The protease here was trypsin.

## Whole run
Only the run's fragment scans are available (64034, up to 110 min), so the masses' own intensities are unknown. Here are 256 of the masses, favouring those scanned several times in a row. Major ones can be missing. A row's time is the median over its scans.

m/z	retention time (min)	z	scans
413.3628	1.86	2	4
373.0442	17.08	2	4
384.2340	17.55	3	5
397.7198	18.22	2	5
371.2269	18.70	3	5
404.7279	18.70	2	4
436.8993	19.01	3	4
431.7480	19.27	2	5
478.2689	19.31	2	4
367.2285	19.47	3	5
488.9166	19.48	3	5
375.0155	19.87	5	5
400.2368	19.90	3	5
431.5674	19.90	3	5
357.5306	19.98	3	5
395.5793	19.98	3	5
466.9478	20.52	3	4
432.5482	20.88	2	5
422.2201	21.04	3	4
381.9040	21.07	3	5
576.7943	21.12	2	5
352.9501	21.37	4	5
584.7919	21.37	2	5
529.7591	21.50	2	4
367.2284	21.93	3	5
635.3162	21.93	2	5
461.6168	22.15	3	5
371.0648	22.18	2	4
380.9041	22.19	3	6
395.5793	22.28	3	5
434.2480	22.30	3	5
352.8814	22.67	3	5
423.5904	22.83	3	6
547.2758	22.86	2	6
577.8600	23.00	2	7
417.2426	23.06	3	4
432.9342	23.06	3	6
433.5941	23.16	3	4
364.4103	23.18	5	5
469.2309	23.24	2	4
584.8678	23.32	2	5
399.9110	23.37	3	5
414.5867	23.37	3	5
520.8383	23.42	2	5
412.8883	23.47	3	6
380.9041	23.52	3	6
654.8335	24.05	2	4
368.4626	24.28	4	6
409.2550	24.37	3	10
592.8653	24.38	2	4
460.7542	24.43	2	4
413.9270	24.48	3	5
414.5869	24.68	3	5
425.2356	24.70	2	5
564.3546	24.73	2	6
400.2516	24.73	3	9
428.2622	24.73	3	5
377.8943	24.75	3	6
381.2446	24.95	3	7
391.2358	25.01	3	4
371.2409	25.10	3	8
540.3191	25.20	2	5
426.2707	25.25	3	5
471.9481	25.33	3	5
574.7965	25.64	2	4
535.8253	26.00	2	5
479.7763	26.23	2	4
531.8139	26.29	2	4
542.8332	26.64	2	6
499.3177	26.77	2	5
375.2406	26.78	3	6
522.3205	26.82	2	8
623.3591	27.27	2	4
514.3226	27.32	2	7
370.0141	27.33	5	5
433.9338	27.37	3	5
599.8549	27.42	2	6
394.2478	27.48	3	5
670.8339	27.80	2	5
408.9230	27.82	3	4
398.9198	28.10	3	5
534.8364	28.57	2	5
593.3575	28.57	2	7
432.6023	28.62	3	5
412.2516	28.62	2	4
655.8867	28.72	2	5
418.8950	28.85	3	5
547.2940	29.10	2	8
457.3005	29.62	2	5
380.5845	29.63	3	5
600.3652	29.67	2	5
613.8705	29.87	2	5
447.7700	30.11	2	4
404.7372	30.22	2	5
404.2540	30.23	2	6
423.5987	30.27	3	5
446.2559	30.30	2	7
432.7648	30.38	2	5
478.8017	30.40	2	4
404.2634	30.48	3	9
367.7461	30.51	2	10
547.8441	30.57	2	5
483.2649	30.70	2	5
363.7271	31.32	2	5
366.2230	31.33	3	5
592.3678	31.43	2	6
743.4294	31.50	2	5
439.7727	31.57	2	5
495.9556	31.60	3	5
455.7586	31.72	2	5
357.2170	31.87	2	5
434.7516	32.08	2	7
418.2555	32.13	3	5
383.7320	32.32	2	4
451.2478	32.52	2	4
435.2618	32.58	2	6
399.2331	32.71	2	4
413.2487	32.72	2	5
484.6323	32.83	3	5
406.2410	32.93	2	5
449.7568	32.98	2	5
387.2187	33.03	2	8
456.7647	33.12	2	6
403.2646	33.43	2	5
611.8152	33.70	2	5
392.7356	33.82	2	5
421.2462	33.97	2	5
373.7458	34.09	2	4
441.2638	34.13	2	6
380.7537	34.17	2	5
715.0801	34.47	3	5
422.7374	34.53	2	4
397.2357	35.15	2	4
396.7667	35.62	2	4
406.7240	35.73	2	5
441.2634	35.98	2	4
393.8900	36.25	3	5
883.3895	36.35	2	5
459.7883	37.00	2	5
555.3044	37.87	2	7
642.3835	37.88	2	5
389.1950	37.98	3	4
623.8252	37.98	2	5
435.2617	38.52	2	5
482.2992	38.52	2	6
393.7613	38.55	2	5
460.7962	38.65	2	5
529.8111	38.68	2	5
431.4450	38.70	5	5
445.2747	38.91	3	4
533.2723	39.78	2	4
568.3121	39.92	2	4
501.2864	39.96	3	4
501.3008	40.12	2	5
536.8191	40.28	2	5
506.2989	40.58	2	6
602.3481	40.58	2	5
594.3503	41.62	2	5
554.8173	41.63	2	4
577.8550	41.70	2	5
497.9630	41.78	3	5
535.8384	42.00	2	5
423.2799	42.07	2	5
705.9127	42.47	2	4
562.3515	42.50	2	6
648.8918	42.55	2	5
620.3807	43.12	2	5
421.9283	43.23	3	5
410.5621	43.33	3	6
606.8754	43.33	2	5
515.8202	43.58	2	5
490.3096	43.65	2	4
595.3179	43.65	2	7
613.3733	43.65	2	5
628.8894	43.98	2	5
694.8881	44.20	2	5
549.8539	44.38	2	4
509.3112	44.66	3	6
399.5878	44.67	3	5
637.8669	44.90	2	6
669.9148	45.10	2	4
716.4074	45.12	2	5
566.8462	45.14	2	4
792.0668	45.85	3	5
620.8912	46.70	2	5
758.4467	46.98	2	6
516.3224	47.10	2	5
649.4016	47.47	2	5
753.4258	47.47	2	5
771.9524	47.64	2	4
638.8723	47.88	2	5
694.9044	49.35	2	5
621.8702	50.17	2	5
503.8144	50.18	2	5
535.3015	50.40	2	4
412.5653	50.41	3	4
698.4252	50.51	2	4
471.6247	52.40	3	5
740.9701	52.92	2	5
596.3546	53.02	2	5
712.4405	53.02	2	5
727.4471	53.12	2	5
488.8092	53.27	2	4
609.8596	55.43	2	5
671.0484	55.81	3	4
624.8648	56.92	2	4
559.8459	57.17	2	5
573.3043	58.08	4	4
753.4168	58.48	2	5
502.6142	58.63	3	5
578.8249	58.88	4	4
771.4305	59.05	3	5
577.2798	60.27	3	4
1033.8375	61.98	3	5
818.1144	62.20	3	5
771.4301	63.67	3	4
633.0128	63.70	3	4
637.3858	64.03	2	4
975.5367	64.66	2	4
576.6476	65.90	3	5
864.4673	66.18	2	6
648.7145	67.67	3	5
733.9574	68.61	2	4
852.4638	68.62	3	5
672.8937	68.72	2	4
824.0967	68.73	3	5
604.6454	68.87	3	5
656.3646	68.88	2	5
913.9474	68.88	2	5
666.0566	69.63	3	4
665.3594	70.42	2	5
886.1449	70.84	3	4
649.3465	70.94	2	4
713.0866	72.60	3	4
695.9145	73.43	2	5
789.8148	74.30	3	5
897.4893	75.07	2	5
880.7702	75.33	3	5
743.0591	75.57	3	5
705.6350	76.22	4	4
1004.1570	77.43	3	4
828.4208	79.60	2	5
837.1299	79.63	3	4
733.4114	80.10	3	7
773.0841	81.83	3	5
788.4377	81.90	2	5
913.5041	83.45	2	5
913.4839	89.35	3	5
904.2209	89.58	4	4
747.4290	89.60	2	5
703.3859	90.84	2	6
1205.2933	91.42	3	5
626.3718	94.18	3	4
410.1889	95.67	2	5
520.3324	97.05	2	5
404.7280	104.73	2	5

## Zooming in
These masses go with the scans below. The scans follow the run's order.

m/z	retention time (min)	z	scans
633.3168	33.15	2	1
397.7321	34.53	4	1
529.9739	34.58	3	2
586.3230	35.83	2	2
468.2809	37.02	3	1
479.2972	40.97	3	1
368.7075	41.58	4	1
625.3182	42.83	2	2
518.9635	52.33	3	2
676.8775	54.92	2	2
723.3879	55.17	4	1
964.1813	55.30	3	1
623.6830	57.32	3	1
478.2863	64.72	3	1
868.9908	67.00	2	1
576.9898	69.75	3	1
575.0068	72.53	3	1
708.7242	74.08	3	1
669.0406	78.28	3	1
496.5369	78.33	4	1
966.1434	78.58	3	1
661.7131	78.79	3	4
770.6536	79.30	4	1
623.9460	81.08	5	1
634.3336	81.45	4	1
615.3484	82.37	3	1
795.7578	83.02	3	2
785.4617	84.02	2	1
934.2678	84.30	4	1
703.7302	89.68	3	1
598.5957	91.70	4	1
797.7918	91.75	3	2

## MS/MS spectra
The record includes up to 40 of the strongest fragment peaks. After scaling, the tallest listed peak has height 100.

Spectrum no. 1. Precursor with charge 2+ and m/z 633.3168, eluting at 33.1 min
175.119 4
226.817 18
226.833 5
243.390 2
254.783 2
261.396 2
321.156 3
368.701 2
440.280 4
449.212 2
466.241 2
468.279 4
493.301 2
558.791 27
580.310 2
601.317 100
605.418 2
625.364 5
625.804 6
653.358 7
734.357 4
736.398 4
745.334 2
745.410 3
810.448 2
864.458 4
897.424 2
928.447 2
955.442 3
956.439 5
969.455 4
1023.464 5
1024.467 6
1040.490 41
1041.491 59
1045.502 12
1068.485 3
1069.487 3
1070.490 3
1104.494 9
Peak identities: y1 (175.119) | y3 (466.241) | b1 (468.279) | b3 (653.358) | b5 (928.447) | y2-NH3 (321.156) | y3-NH3 (449.212) | y6-CH4SO (734.357) | b4-CH4SO (736.398) | b5-CH4SO (864.458) | a1 (440.280) | a3 (625.364) | p-CH4SO 2+ (601.317)
Hits: {"(+304.21)-YGQM(+15.99)QYR": "90%"}

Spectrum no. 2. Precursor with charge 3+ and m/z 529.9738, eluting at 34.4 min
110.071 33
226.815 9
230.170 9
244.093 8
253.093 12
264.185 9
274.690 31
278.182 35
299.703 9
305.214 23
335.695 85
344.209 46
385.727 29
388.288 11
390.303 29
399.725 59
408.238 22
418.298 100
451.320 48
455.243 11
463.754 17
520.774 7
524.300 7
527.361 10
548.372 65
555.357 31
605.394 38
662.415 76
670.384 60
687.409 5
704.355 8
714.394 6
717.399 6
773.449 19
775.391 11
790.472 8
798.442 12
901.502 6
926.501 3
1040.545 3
Peak identities: y1 (451.320) | y2 (548.372) | y2 2+ (274.690) | y3 (605.394) | y4 (662.415) | y5 (790.472) | b1 (418.298) | b2 (555.357) | b2 2+ (278.182) | b3 (670.384) | b3 2+ (335.695) | b4 (798.442) | b4 2+ (399.725) | b5 (926.501) | b5 2+ (463.754) | b7 (1040.545) | b7 2+ (520.774) | y5-NH3 (773.449) | y6-NH3 (901.502) | b5-NH3 2+ (455.243) | a1 (390.303) | a2 (527.361) | p-NH3 3+ (524.300) | int DQ (244.093) | int HD (253.093) | immonium H (110.071) | whole tag (305.214)
Hits: {"(+304.21)-IHDQQGGPK(+304.21)": "99%"}

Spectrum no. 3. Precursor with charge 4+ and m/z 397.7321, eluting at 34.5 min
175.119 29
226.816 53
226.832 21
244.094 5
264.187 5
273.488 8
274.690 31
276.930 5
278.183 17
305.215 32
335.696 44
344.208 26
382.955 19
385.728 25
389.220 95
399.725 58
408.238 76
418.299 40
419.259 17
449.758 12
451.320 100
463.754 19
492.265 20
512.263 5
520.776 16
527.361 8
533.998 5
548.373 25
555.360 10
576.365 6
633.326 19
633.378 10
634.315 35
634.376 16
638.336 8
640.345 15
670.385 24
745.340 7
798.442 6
The same neutral mass as scan 2, at another charge and at about the same time. The peaks in common include that scan's b3 2+, b4, b4 2+, b5 2+, b7 2+, y1, y2 and y2 2+.
Peak identities: y1 (451.320) | y2 (548.373) | y2 2+ (274.690) | b1 (418.299) | b2 (555.360) | b2 2+ (278.183) | b3 (670.385) | b3 2+ (335.696) | b4 (798.442) | b4 2+ (399.725) | b5 2+ (463.754) | b6 2+ (492.265) | b7 2+ (520.776) | b7-NH3 2+ (512.263) | a2 (527.361) | int DQ (244.094) | whole tag (305.215)
Hits: {"(+304.21)-IHDQQGGPK(+304.21)": "99%"}

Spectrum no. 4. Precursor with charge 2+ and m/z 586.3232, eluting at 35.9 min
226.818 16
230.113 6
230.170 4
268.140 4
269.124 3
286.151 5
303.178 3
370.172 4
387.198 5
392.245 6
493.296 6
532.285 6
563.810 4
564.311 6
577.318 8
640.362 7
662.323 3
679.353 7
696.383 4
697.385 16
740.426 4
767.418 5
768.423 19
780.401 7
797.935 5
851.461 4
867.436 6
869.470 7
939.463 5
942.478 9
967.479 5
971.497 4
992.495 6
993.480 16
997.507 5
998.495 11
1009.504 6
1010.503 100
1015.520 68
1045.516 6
Peak identities: y2 (303.178) | y5 (532.285) | y6 (679.353) | y7 (780.401) | b1 (392.245) | b2 (493.296) | b3 (640.362) | b4 (697.385) | b5 (768.423) | b6 (869.470) | y2-NH3 (286.151) | y3-NH3 (387.198) | y6-NH3 (662.323) | b6-H2O (851.461) | a5 (740.426) | p-H2O 2+ (577.318) | int GAT (230.113)
Hits: {"(+304.21)-STFGATQR": "99%"}

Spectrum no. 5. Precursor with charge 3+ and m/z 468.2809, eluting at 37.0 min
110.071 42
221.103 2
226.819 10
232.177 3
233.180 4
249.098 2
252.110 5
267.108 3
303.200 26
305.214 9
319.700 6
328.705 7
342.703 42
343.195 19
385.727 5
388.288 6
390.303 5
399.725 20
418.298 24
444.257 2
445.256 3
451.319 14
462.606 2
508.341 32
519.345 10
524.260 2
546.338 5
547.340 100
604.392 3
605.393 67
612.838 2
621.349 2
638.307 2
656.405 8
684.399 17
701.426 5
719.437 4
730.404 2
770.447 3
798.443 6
Peak identities: y1 (451.319) | y2 (508.341) | y3 (605.393) | y3 2+ (303.200) | y4 (719.437) | b1 (418.298) | b2 (547.340) | b3 (684.399) | b3 2+ (342.703) | b4 (798.443) | b4 2+ (399.725) | y4-H2O (701.426) | a1 (390.303) | a2 (519.345) | a3 (656.405) | a4 (770.447) | p-NH3 3+ (462.606) | int EH-H2O (249.098) | int HN (252.110) | int EH (267.108) | immonium H (110.071) | whole tag (305.214)
Hits: {"(+304.21)-LEHNPGK(+304.21)": "99%"}

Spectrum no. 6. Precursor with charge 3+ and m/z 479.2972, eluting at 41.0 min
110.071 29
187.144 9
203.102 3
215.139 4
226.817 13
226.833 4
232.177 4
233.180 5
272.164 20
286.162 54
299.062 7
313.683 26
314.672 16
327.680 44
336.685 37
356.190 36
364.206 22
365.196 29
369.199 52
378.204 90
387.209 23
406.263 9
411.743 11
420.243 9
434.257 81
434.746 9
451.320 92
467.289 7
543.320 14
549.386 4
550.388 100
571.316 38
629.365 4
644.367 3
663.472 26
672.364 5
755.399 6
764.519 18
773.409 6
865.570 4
Peak identities: y1 (451.320) | y2 (550.388) | y3 (663.472) | y4 (764.519) | y5 (865.570) | b1 (434.257) | b2 (571.316) | b2 2+ (286.162) | b3 (672.364) | b3 2+ (336.685) | b4 (773.409) | b4 2+ (387.209) | b3-H2O 2+ (327.680) | b4-H2O (755.399) | b4-H2O 2+ (378.204) | b5-H2O 2+ (434.746) | a1 (406.263) | a2 (543.320) | a3 (644.367) | int TI-CO (187.144) | int TT (203.102) | int TI (215.139) | immonium H (110.071)
Hits: {"(+304.21)-EHTTIVK(+304.21)": "99%"}

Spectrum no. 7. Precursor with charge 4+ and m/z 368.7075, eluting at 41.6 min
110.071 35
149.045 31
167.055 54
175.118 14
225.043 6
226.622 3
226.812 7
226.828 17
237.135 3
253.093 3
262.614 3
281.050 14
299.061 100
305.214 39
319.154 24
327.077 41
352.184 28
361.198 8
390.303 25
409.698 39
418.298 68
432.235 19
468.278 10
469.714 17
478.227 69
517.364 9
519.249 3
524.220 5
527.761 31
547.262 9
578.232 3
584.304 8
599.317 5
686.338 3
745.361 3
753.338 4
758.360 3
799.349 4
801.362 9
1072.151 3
Peak identities: y1 (175.118) | y2 (361.198) | y3 (432.235) | y4 (547.262) | y5 2+ (352.184) | y6 2+ (409.698) | y7 2+ (478.227) | y7 3+ (319.154) | y8 2+ (527.761) | b1 (418.298) | b2 (517.364) | y5-NH3 (686.338) | y6-NH3 (801.362) | y7-NH3 2+ (469.714) | y8-NH3 2+ (519.249) | a1 (390.303) | int VH (237.135) | int HD (253.093) | int HDRD (524.220) | immonium H (110.071) | whole tag (305.214)
Hits: {"(+304.21)-LVHDRDAWR": "99%"}

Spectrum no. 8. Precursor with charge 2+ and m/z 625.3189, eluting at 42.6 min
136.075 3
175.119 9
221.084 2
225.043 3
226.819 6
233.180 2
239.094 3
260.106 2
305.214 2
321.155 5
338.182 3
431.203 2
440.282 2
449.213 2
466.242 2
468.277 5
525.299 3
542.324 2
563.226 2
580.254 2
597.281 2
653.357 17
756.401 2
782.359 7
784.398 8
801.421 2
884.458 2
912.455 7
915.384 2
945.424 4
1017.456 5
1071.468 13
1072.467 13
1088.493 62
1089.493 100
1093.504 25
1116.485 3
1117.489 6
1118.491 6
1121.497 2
Relative to scan 1, the neutral mass is about 16.00 Da lighter. Shared peaks include that scan's b1, b3, y1 and y3. Shifted by that mass: that scan's b5 to 912.455.
Peak identities: y1 (175.119) | y2 (338.182) | y3 (466.242) | y4 (597.281) | y6 (782.359) | b1 (468.277) | b2 (525.299) | b3 (653.357) | b4 (784.398) | b5 (912.455) | y2-NH3 (321.155) | y3-NH3 (449.213) | y4-NH3 (580.254) | a1 (440.282) | a4 (756.401) | a5 (884.458) | immonium Y (136.075) | whole tag (305.214)
Hits: {"(+304.21)-YGQMQYR": "99%"}

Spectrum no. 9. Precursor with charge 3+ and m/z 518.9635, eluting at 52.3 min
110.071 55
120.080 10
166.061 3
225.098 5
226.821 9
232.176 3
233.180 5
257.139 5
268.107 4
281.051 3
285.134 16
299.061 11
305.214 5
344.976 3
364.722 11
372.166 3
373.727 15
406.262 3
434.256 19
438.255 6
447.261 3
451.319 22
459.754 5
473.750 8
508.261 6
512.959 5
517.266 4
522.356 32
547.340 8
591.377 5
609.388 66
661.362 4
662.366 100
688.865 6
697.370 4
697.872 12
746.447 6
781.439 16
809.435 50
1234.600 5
Peak identities: y1 (451.319) | y2 (522.356) | y3 (609.388) | y4 (746.447) | y4 2+ (373.727) | y5 2+ (447.261) | b1 (434.256) | b2 (547.340) | b3 (662.366) | b4 (809.435) | b5 2+ (473.750) | b6 2+ (517.266) | y3-H2O (591.377) | y4-H2O 2+ (364.722) | y5-H2O 2+ (438.255) | b6-H2O 2+ (508.261) | a1 (406.262) | a4 (781.439) | p-H2O 3+ (512.959) | int HS (225.098) | int FH-CO (257.139) | int FH (285.134) | int FHS (372.166) | immonium H (110.071) | immonium F (120.080) | whole tag (305.214)
Hits: {"(+304.21)-EIDFHSAK(+304.21)": "99%"}

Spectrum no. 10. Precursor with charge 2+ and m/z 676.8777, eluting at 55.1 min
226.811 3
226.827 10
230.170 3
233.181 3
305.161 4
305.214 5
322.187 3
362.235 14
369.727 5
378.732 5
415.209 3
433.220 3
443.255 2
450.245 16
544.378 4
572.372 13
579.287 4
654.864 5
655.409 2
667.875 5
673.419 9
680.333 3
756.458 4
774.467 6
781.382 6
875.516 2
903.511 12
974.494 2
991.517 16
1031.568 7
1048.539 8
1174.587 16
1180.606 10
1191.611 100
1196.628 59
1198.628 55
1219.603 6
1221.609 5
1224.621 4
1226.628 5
Peak identities: y2 (322.187) | y3 (450.245) | y4 (579.287) | y5 (680.333) | y6 (781.382) | y8 (991.517) | b1 (362.235) | b3 (572.372) | b4 (673.419) | b5 (774.467) | b6 (903.511) | b7 (1031.568) | y2-NH3 (305.161) | y3-NH3 (433.220) | y8-NH3 (974.494) | b4-H2O (655.409) | b5-H2O (756.458) | a3 (544.378) | a6 (875.516) | p-H2O 2+ (667.875) | whole tag (305.214)
Hits: {"(+304.21)-GPLTTEQFR": "99%"}

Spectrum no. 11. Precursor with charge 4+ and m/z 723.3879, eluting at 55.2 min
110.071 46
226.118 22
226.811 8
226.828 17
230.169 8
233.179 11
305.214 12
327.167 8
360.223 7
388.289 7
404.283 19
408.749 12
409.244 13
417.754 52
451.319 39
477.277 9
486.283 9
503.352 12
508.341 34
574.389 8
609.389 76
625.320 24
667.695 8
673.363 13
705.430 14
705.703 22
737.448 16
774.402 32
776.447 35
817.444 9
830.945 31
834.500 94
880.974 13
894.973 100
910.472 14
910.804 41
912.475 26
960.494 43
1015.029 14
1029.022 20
Peak identities: y1 (451.319) | y2 (508.341) | y3 (609.389) | y4 (737.448) | y5 (834.500) | y5 2+ (417.754) | y6 2+ (486.283) | y16 3+ (705.703) | b1 (404.283) | b2 (503.352) | b3 (574.389) | b5 (776.447) | b9 2+ (625.320) | b12 2+ (774.402) | b13 2+ (830.945) | b14 2+ (894.973) | b15 2+ (960.494) | b16 2+ (1029.022) | y4-H2O 2+ (360.223) | y5-H2O 2+ (408.749) | y5-NH3 2+ (409.244) | y6-H2O 2+ (477.277) | int PQ (226.118) | int PQT (327.167) | immonium H (110.071) | whole tag (305.214)
Hits: {"(+304.21)-VVASDDRSDIQGLQMHPQTGK(+304.21)": "99%"}

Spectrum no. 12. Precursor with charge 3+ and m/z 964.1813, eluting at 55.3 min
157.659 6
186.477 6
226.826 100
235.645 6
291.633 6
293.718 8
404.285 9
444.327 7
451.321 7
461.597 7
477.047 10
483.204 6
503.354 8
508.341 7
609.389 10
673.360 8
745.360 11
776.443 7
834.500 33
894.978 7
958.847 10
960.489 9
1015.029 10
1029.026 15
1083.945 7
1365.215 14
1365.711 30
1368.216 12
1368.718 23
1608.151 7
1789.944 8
The same neutral mass as scan 11, in a different charge state and at about the same time. Shared peaks include scan 11's b5, b14 2+, b15 2+, b16 2+, y1, y2, y3 and y5.
Peak identities: y1 (451.321) | y2 (508.341) | y3 (609.389) | y5 (834.500) | b1 (404.285) | b2 (503.354) | b5 (776.443) | b14 2+ (894.978) | b15 2+ (960.489) | b16 2+ (1029.026) | b10-NH3 2+ (673.360)
Hits: {"(+304.21)-VVASDDRSDIQGLQMHPQTGK(+304.21)": "90%"}

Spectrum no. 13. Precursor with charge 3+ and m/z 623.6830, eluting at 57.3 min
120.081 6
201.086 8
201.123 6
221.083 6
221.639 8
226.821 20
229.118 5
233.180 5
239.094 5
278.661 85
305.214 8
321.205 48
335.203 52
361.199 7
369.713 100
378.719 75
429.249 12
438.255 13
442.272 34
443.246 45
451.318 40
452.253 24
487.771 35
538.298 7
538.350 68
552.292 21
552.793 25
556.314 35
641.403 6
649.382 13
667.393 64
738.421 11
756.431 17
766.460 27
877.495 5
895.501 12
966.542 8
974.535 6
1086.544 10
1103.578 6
Peak identities: y1 (451.318) | y2 (538.350) | y3 (667.393) | y4 (766.460) | y5 (895.501) | y6 (966.542) | b1 (442.272) | b1 2+ (221.639) | b2 (556.314) | b2 2+ (278.661) | b3 2+ (335.203) | b4 (756.431) | b4 2+ (378.719) | b5 2+ (452.253) | b6 (974.535) | b6 2+ (487.771) | b7 (1103.578) | b7 2+ (552.292) | y3-H2O (649.382) | y5-H2O (877.495) | b4-H2O (738.421) | b4-H2O 2+ (369.713) | b5-H2O 2+ (443.246) | b7-NH3 (1086.544) | a3 (641.403) | int AE (201.086) | int IS (201.123) | int EV (229.118) | immonium F (120.081) | whole tag (305.214) | b7 2+ isotope (552.793)
Hits: {"(+304.21)-HNISFAEVESK(+304.21)": "99%"}

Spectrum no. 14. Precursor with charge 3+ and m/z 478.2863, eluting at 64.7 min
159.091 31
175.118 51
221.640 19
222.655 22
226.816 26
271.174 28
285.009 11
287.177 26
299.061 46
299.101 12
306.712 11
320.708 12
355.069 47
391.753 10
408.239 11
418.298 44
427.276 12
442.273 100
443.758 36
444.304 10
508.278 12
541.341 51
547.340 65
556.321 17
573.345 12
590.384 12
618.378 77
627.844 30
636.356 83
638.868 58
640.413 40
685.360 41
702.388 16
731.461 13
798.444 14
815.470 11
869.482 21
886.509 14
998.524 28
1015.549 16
Peak identities: y1 (175.118) | y3 (444.304) | y3 2+ (222.655) | y4 (573.345) | y4 2+ (287.177) | y5 (702.388) | y6 (815.470) | y6 2+ (408.239) | y7 (886.509) | y7 2+ (443.758) | y8 (1015.549) | y8 2+ (508.278) | b1 (418.298) | b2 (547.340) | b3 (618.378) | b4 (731.461) | y3-NH3 (427.276) | y4-NH3 (556.321) | y5-NH3 (685.360) | y6-NH3 (798.444) | y7-NH3 (869.482) | y8-NH3 (998.524) | a3 (590.384)
Hits: {"(+304.21)-LEAIEELRR": "99%"}

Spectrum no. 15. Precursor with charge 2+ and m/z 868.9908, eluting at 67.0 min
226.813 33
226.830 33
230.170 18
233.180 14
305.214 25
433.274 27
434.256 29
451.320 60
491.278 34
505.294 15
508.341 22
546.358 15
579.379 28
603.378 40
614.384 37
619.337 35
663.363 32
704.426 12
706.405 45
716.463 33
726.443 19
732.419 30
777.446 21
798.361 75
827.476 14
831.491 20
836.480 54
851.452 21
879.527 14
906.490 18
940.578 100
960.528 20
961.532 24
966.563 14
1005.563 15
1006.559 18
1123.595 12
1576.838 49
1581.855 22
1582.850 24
Peak identities: y1 (451.320) | y2 (614.384) | y3 (777.446) | y4 (906.490) | y5 (1005.563) | b2 (491.278) | b3 (619.337) | b4 (732.419) | b5 (831.491) | b6 (960.528) | b7 (1123.595) | a4 (704.426) | whole tag (305.214) | y5 isotope (1006.559)
Hits: {"(+304.21)-ADQIVEYYK(+304.21)": "99%"}

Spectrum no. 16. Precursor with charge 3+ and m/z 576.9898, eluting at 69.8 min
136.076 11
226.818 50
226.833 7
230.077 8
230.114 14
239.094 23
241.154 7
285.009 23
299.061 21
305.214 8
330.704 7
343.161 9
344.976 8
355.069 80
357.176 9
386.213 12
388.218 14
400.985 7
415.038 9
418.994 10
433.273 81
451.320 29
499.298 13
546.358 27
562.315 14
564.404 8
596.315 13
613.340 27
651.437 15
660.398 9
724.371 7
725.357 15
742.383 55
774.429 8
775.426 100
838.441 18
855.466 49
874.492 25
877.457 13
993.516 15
Peak identities: y2 (230.114) | y3 (386.213) | y4 (499.298) | y5 (613.340) | y6 (742.383) | y7 (855.466) | b1 (433.273) | b2 (546.358) | b3 (660.398) | b4 (775.426) | b5 (874.492) | y5-NH3 (596.315) | y6-H2O (724.371) | y6-NH3 (725.357) | y7-NH3 (838.441) | int ND (230.077) | int IND (343.161) | int IEN (357.176) | whole tag (305.214)
Hits: {"(+304.21)-QINDVIENIRPN": "99%"}

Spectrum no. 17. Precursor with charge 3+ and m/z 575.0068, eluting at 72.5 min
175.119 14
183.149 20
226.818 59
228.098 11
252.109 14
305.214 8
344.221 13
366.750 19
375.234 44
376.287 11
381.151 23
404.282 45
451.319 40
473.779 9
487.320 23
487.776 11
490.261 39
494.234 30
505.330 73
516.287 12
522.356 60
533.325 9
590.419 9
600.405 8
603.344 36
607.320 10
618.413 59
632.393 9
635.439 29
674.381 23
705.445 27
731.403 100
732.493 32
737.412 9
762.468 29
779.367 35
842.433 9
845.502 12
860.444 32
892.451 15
Peak identities: y1 (451.319) | y2 (522.356) | y3 (635.439) | y4 (732.493) | y4 2+ (366.750) | b2 (252.109) | b3 (381.151) | b4 (494.234) | b5 (607.320) | b7 (779.367) | b8 (892.451) | y2-NH3 (505.330) | y3-NH3 (618.413) | whole tag (305.214)
Hits: {"NHEIIGDIVPLAK(+304.21)": "99%"}

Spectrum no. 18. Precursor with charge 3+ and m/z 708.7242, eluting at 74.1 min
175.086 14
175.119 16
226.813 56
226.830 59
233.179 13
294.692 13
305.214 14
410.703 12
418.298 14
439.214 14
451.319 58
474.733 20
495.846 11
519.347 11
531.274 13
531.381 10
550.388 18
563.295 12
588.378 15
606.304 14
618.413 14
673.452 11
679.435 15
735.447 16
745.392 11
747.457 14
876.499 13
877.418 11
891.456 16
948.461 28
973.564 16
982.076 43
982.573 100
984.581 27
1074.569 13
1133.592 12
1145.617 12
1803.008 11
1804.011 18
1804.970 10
Peak identities: y1 (451.319) | y2 (588.378) | y2 2+ (294.692) | y3 (735.447) | b3 (606.304) | b6 (877.418) | b7 (948.461) | whole tag (305.214)
Hits: {"(+304.21)-DADVDGALAASVFHK(+304.21)": "90%"}

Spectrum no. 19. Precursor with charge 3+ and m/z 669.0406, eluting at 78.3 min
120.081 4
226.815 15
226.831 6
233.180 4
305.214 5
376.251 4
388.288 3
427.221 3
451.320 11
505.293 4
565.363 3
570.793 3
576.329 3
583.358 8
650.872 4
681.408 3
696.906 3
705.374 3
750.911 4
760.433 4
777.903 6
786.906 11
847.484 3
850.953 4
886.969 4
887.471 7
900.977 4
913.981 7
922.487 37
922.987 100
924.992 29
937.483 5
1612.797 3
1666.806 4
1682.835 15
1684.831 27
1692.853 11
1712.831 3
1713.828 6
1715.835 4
Peak identities: y1 (451.320) | y9 2+ (650.872) | y11 2+ (750.911) | b1 (376.251) | b2 (505.293) | b3 (576.329) | b4 (705.374) | whole tag (305.214)
Hits: {"(+304.21)-AEAEQTLAALTEK(+304.21) + a sodium ion in place of a proton (+21.982 Da) (site open)": "40%", "another sequence or form": "60%"}

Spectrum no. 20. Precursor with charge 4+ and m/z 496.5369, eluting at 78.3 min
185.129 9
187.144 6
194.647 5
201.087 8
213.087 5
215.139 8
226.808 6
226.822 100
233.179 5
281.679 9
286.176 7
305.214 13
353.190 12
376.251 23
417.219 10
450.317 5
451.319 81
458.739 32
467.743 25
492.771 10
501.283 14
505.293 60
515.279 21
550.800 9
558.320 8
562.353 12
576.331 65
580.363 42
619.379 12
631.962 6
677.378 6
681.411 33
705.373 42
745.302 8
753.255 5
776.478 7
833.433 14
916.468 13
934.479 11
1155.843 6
Peak identities: y1 (451.319) | y2 (580.363) | y3 (681.411) | b1 (376.251) | b2 (505.293) | b3 (576.331) | b4 (705.373) | b5 (833.433) | b6 (934.479) | y2-H2O (562.353) | y2-H2O 2+ (281.679) | y4-H2O (776.478) | b3-H2O (558.320) | b6-H2O (916.468) | a4 (677.378) | int LA (185.129) | int TL-CO (187.144) | int EA (201.087) | int TL (215.139) | int TLA (286.176) | whole tag (305.214)
Hits: {"(+304.21)-AEAEQTLAALTEK(+304.21)": "99%"}

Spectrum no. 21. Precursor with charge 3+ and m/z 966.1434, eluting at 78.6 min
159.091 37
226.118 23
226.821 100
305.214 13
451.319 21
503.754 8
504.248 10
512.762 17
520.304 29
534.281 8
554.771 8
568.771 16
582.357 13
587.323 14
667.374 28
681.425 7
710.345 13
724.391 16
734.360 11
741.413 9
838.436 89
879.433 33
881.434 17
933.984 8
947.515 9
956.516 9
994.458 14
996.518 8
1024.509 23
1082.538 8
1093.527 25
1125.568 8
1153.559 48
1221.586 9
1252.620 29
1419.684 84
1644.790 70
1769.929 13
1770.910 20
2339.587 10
Peak identities: y5 (587.323) | y7 (879.433) | y8 (994.458) | y9 (1093.527) | y10 (1221.586) | y12 (1419.684) | y12 2+ (710.345) | y14 (1644.790) | b3 (520.304) | b4 (667.374) | b5 (724.391) | b6 (838.436) | b7 (1024.509) | b8 (1153.559) | b9 (1252.620) | a7 (996.518) | a8 (1125.568) | int PQ (226.118) | immonium W (159.091) | whole tag (305.214)
Hits: {"(+304.21)-GSAFGNWEVPQPTQVDYENNLAR": "99%"}

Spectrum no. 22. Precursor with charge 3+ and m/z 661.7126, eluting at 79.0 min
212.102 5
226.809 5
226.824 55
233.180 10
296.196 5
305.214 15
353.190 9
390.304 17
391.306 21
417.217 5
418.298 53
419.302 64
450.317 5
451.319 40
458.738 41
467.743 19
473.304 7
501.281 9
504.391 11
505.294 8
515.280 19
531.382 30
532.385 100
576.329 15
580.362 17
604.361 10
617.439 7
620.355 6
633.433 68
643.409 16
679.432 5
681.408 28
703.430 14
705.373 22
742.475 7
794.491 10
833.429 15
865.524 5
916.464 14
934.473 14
The same neutral mass as scan 20, in a different charge state. Shared peaks include scan 20's b2, b3, b4, b5, b6, y1, y2 and y3.
Peak identities: y1 (451.319) | y2 (580.362) | y3 (681.408) | y4 (794.491) | y5 (865.524) | b2 (505.294) | b3 (576.329) | b4 (705.373) | b5 (833.429) | b6 (934.473) | b6-H2O (916.464) | whole tag (305.214)
Hits: {"(+304.21)-AEAEQTLAALTEK(+304.21)": "99%"}

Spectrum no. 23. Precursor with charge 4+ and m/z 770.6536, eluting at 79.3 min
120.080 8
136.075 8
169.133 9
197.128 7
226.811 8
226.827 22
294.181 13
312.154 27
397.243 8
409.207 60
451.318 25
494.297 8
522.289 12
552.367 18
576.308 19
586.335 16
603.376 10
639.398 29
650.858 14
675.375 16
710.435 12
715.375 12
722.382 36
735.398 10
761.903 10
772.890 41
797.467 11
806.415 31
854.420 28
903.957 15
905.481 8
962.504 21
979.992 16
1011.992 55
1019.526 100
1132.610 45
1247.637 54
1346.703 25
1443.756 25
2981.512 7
Peak identities: y1 (451.318) | y2 (552.367) | y3 (639.398) | y4 (710.435) | y5 (797.467) | b5 2+ (586.335) | b6 2+ (650.858) | b7 2+ (715.375) | b8 2+ (772.890) | b9 2+ (854.420) | b10 2+ (903.957) | b12 2+ (1011.992) | int K(+304.21)EED (806.415) | immonium F (120.080) | immonium Y (136.075)
Hits: {"(+304.21)-GM(+15.99)ETK(+304.21)EEDYVTDIFSASTK(+304.21)": "50%", "(+304.21)-GM(+15.99)ETK(+304.21)EEDYVTDLFSASTK(+304.21)": "50%"}
The I/L forms fit the peaks equally well.

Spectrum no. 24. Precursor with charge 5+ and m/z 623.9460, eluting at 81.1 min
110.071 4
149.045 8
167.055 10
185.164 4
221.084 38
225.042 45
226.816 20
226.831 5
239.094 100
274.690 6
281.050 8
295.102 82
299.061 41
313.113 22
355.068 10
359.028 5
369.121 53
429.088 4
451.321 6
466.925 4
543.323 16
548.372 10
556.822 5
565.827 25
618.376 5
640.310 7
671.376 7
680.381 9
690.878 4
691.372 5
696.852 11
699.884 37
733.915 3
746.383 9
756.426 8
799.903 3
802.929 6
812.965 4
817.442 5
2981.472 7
Peak identities: y5 (543.323) | y6 (680.381) | y7 (817.442) | y11 2+ (640.310) | y12 2+ (696.852) | y13 2+ (746.383) | y14 2+ (802.929) | b7 2+ (565.827) | b9 2+ (671.376) | b10 2+ (699.884) | b11 2+ (756.426) | b12 2+ (812.965) | b7-H2O 2+ (556.822) | b10-H2O 2+ (690.878) | b10-NH3 2+ (691.372) | immonium H (110.071)
Hits: {"(+304.21)-RQEILGEPNGILVIEDFAHHPTAVR": "90%"}

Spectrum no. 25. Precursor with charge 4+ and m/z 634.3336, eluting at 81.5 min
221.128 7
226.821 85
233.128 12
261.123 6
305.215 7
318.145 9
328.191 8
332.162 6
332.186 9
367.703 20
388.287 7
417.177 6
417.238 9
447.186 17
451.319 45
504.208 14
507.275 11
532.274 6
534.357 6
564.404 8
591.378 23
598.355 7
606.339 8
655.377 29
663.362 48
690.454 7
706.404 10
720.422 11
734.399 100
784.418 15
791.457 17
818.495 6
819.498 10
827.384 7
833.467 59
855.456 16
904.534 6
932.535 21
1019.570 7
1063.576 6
Peak identities: y1 (451.319) | y2 (598.355) | y3 (655.377) | y3 2+ (328.191) | y4 (784.418) | y5 (855.456) | b2 (507.275) | b3 (606.339) | b4 (663.362) | b5 (734.399) | b6 (833.467) | b7 (932.535) | b8 (1063.576) | y2-CH4SO (534.357) | y3-CH4SO (591.378) | y4-CH4SO (720.422) | y5-CH4SO (791.457) | y7-CH4SO (1019.570) | a5 (706.404) | a7 (904.534) | int PY-CO (233.128) | int PY (261.123) | int GPY (318.145) | int PYA (332.162) | int PYAD (447.186) | whole tag (305.215)
Hits: {"(+304.21)-DSVGAVVMGPYADLAEGM(+15.99)K(+304.21)": "99%"}

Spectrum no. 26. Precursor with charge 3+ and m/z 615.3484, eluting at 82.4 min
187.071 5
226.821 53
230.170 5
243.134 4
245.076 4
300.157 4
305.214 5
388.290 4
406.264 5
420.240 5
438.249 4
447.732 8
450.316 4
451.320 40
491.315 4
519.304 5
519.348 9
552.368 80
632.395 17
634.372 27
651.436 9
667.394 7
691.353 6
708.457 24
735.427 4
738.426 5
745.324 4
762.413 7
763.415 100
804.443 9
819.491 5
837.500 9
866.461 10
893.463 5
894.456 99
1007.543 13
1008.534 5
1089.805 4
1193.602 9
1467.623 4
Peak identities: y1 (451.320) | y2 (552.368) | y3 (651.436) | y4 (708.457) | y5 (837.500) | b1 (406.264) | b2 (519.348) | b3 (634.372) | b4 (763.415) | b5 (894.456) | b6 (1007.543) | b8 (1193.602) | y5-H2O (819.491) | a5 (866.461) | int EG (187.071) | int IE (243.134) | int DE (245.076) | int IEG (300.157) | whole tag (305.214)
Hits: {"(+304.21)-TIDEMIEGVTK(+304.21)": "99%"}

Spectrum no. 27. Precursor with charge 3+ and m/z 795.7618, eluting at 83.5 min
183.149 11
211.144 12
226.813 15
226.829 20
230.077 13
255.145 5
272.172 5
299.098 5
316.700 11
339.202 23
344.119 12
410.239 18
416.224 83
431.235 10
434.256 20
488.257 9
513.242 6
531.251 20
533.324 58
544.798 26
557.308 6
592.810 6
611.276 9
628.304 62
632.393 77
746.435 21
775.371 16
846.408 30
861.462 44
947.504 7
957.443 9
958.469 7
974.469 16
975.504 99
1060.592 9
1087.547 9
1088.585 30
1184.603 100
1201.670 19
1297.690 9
Peak identities: y2 (272.172) | y4 (416.224) | y5 (531.251) | y6 (628.304) | y7 (775.371) | y8 (846.408) | y9 (974.469) | y10 (1087.547) | y11 (1184.603) | y11 2+ (592.810) | y12 (1297.690) | b1 (434.256) | b2 (533.324) | b3 (632.393) | b4 (746.435) | b5 (861.462) | b6 (975.504) | b7 (1088.585) | b8 (1201.670) | y2-NH3 (255.145) | y5-H2O (513.242) | y6-NH3 (611.276) | y9-NH3 (957.443) | b6-NH3 (958.469) | a6 (947.504) | a7 (1060.592) | int LP-CO (183.149) | int LP (211.144) | int ND (230.077) | int PLQ (339.202) | int NDN (344.119) | int PLQA (410.239) | int PLQAF (557.308)
Hits: {"(+304.21)-EVVNDNILPLQAFPN(+0.98)GSPR": "99%"}

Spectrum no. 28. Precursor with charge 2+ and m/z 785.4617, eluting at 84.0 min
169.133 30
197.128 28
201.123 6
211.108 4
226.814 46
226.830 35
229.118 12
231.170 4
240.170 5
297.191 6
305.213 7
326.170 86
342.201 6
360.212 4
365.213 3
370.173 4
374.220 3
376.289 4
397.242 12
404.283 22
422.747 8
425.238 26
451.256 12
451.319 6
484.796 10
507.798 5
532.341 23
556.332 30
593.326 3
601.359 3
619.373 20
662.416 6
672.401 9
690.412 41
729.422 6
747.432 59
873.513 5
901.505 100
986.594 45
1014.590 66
Peak identities: y2 (231.170) | y3 (360.212) | y5 (556.332) | b1 (404.283) | b2 (532.341) | b3 (619.373) | b4 (690.412) | b5 (747.432) | b7 (901.505) | b8 (1014.590) | y3-H2O (342.201) | b3-H2O (601.359) | b4-H2O (672.401) | b5-H2O (729.422) | a1 (376.289) | a4 (662.416) | a7 (873.513) | a8 (986.594) | int PV-CO (169.133) | int PV (197.128) | int VE-CO (201.123) | int VE-H2O (211.108) | int VE (229.118) | int PVE (326.170) | int PVEV (425.238) | int PGIPVE (593.326) | whole tag (305.213)
Hits: {"(+304.21)-VQSAGPGIPVEVL": "99%"}

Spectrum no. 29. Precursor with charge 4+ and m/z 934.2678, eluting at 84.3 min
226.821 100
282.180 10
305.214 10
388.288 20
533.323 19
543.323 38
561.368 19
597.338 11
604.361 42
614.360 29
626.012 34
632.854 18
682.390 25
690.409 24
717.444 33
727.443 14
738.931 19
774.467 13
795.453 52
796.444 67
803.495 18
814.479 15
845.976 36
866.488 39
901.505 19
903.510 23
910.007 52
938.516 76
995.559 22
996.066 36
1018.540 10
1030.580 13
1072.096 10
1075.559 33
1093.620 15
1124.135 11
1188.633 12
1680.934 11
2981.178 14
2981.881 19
Peak identities: y5 (543.323) | y6 (614.360) | y7 (727.443) | y8 (814.479) | y9 (901.505) | y19 2+ (1124.135) | b2 (533.323) | b3 (604.361) | b4 (717.444) | b5 (774.467) | b6 (903.510) | b7 (1018.540) | b8 (1075.559) | b9 (1188.633) | b14 2+ (996.066) | y6-NH3 (597.338) | int IAP (282.180) | int GAK(+304.21) (561.368) | int EGAK(+304.21) (690.409) | whole tag (305.214)
Hits: {"(+304.21)-EVALGEN(+0.98)GIIEGAK(+304.21)PGTVLIDM(+15.99)SSIAPLASR": "75%", "(+304.21)-EVALGEN(+0.98)GIIEGAK(+304.21)P(+15.99)GTVLIDMSSIAPLASR": "25%"}
Positional isomers that this scan does not fully resolve.

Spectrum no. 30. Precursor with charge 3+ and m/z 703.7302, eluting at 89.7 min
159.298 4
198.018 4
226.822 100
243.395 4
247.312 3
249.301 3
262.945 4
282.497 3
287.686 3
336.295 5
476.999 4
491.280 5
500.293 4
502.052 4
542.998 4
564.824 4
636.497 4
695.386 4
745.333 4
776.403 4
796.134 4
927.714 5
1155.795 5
Peak identities: nothing assigned
Hits: unknown

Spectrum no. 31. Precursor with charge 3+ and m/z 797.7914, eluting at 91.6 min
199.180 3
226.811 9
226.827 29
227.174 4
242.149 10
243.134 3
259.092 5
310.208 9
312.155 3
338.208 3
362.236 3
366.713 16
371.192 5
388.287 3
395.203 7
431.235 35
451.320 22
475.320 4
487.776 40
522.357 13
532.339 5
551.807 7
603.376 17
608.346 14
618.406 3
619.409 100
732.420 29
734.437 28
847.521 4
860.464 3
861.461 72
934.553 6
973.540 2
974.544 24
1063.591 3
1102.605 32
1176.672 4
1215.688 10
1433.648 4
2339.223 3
Peak identities: y1 (451.320) | y2 (522.357) | y3 (619.409) | y3 2+ (310.208) | y4 (734.437) | y5 (847.521) | y6 (934.553) | y7 (1063.591) | y8 (1176.672) | b1 (362.236) | b2 (475.320) | b3 (532.339) | b4 (603.376) | b5 (732.420) | b6 (861.461) | b7 (974.544) | b8 (1102.605) | b9 (1215.688) | int IL-CO (199.180) | int IL (227.174) | int LQ (242.149) | int EL (243.134) | int EE (259.092) | int ELQ (371.192)
Hits: {"(+304.21)-GLGAEELQILESLDPAK(+304.21)": "99%"}

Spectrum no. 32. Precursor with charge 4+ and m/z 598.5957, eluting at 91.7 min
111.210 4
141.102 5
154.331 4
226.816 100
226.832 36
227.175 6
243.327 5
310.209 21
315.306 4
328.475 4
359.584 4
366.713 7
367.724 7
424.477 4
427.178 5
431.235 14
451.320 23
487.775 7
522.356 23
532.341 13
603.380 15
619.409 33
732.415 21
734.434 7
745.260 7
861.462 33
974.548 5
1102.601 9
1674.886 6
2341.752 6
The same neutral mass as scan 31, in a different charge state and at about the same time. Shared peaks include that scan's b6, b7, b8, y1, y2, y3, y3 2+ and y4.
Peak identities: y1 (451.320) | y2 (522.356) | y3 (619.409) | y3 2+ (310.209) | y4 (734.434) | y4 2+ (367.724) | b3 (532.341) | b4 (603.380) | b5 (732.415) | b6 (861.462) | b7 (974.548) | b8 (1102.601) | int IL (227.175)
Hits: {"(+304.21)-GLGAEELQILESLDPAK(+304.21)": "99%"}

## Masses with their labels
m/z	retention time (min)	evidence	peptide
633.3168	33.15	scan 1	(+304.21)-YGQM(+15.99)QYR
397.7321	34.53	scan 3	(+304.21)-IHDQQGGPK(+304.21)
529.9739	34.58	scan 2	(+304.21)-IHDQQGGPK(+304.21)
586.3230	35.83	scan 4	(+304.21)-STFGATQR
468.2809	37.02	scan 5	(+304.21)-LEHNPGK(+304.21)
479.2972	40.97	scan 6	(+304.21)-EHTTIVK(+304.21)
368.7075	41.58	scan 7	(+304.21)-LVHDRDAWR
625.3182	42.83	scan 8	(+304.21)-YGQMQYR
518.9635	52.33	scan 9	(+304.21)-EIDFHSAK(+304.21)
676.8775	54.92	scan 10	(+304.21)-GPLTTEQFR
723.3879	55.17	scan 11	(+304.21)-VVASDDRSDIQGLQMHPQTGK(+304.21)
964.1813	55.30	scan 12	(+304.21)-VVASDDRSDIQGLQMHPQTGK(+304.21)
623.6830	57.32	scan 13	(+304.21)-HNISFAEVESK(+304.21)
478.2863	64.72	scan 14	(+304.21)-LEAIEELRR
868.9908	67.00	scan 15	(+304.21)-ADQIVEYYK(+304.21)
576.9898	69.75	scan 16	(+304.21)-QINDVIENIRPN
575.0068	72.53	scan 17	NHEIIGDIVPLAK(+304.21)
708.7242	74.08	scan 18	(+304.21)-DADVDGALAASVFHK(+304.21)
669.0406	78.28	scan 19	(+304.21)-AEAEQTLAALTEK(+304.21) with a sodium ion in place of a proton (+21.982 Da) (unlocalised) (only a guess)
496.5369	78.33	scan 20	(+304.21)-AEAEQTLAALTEK(+304.21)
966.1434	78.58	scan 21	(+304.21)-GSAFGNWEVPQPTQVDYENNLAR
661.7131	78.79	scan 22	(+304.21)-AEAEQTLAALTEK(+304.21)
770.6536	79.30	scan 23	(+304.21)-GM(+15.99)ETK(+304.21)EEDYVTDIFSASTK(+304.21) (I or L uncertain)
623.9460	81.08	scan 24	(+304.21)-RQEILGEPNGILVIEDFAHHPTAVR
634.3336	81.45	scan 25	(+304.21)-DSVGAVVMGPYADLAEGM(+15.99)K(+304.21)
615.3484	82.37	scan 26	(+304.21)-TIDEMIEGVTK(+304.21)
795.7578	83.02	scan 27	(+304.21)-EVVNDNILPLQAFPN(+0.98)GSPR
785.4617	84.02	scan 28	(+304.21)-VQSAGPGIPVEVL
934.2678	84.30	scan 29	(+304.21)-EVALGEN(+0.98)GIIEGAK(+304.21)PGTVLIDM(+15.99)SSIAPLASR (site uncertain)
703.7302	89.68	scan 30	unknown
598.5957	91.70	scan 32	(+304.21)-GLGAEELQILESLDPAK(+304.21)
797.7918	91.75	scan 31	(+304.21)-GLGAEELQILESLDPAK(+304.21)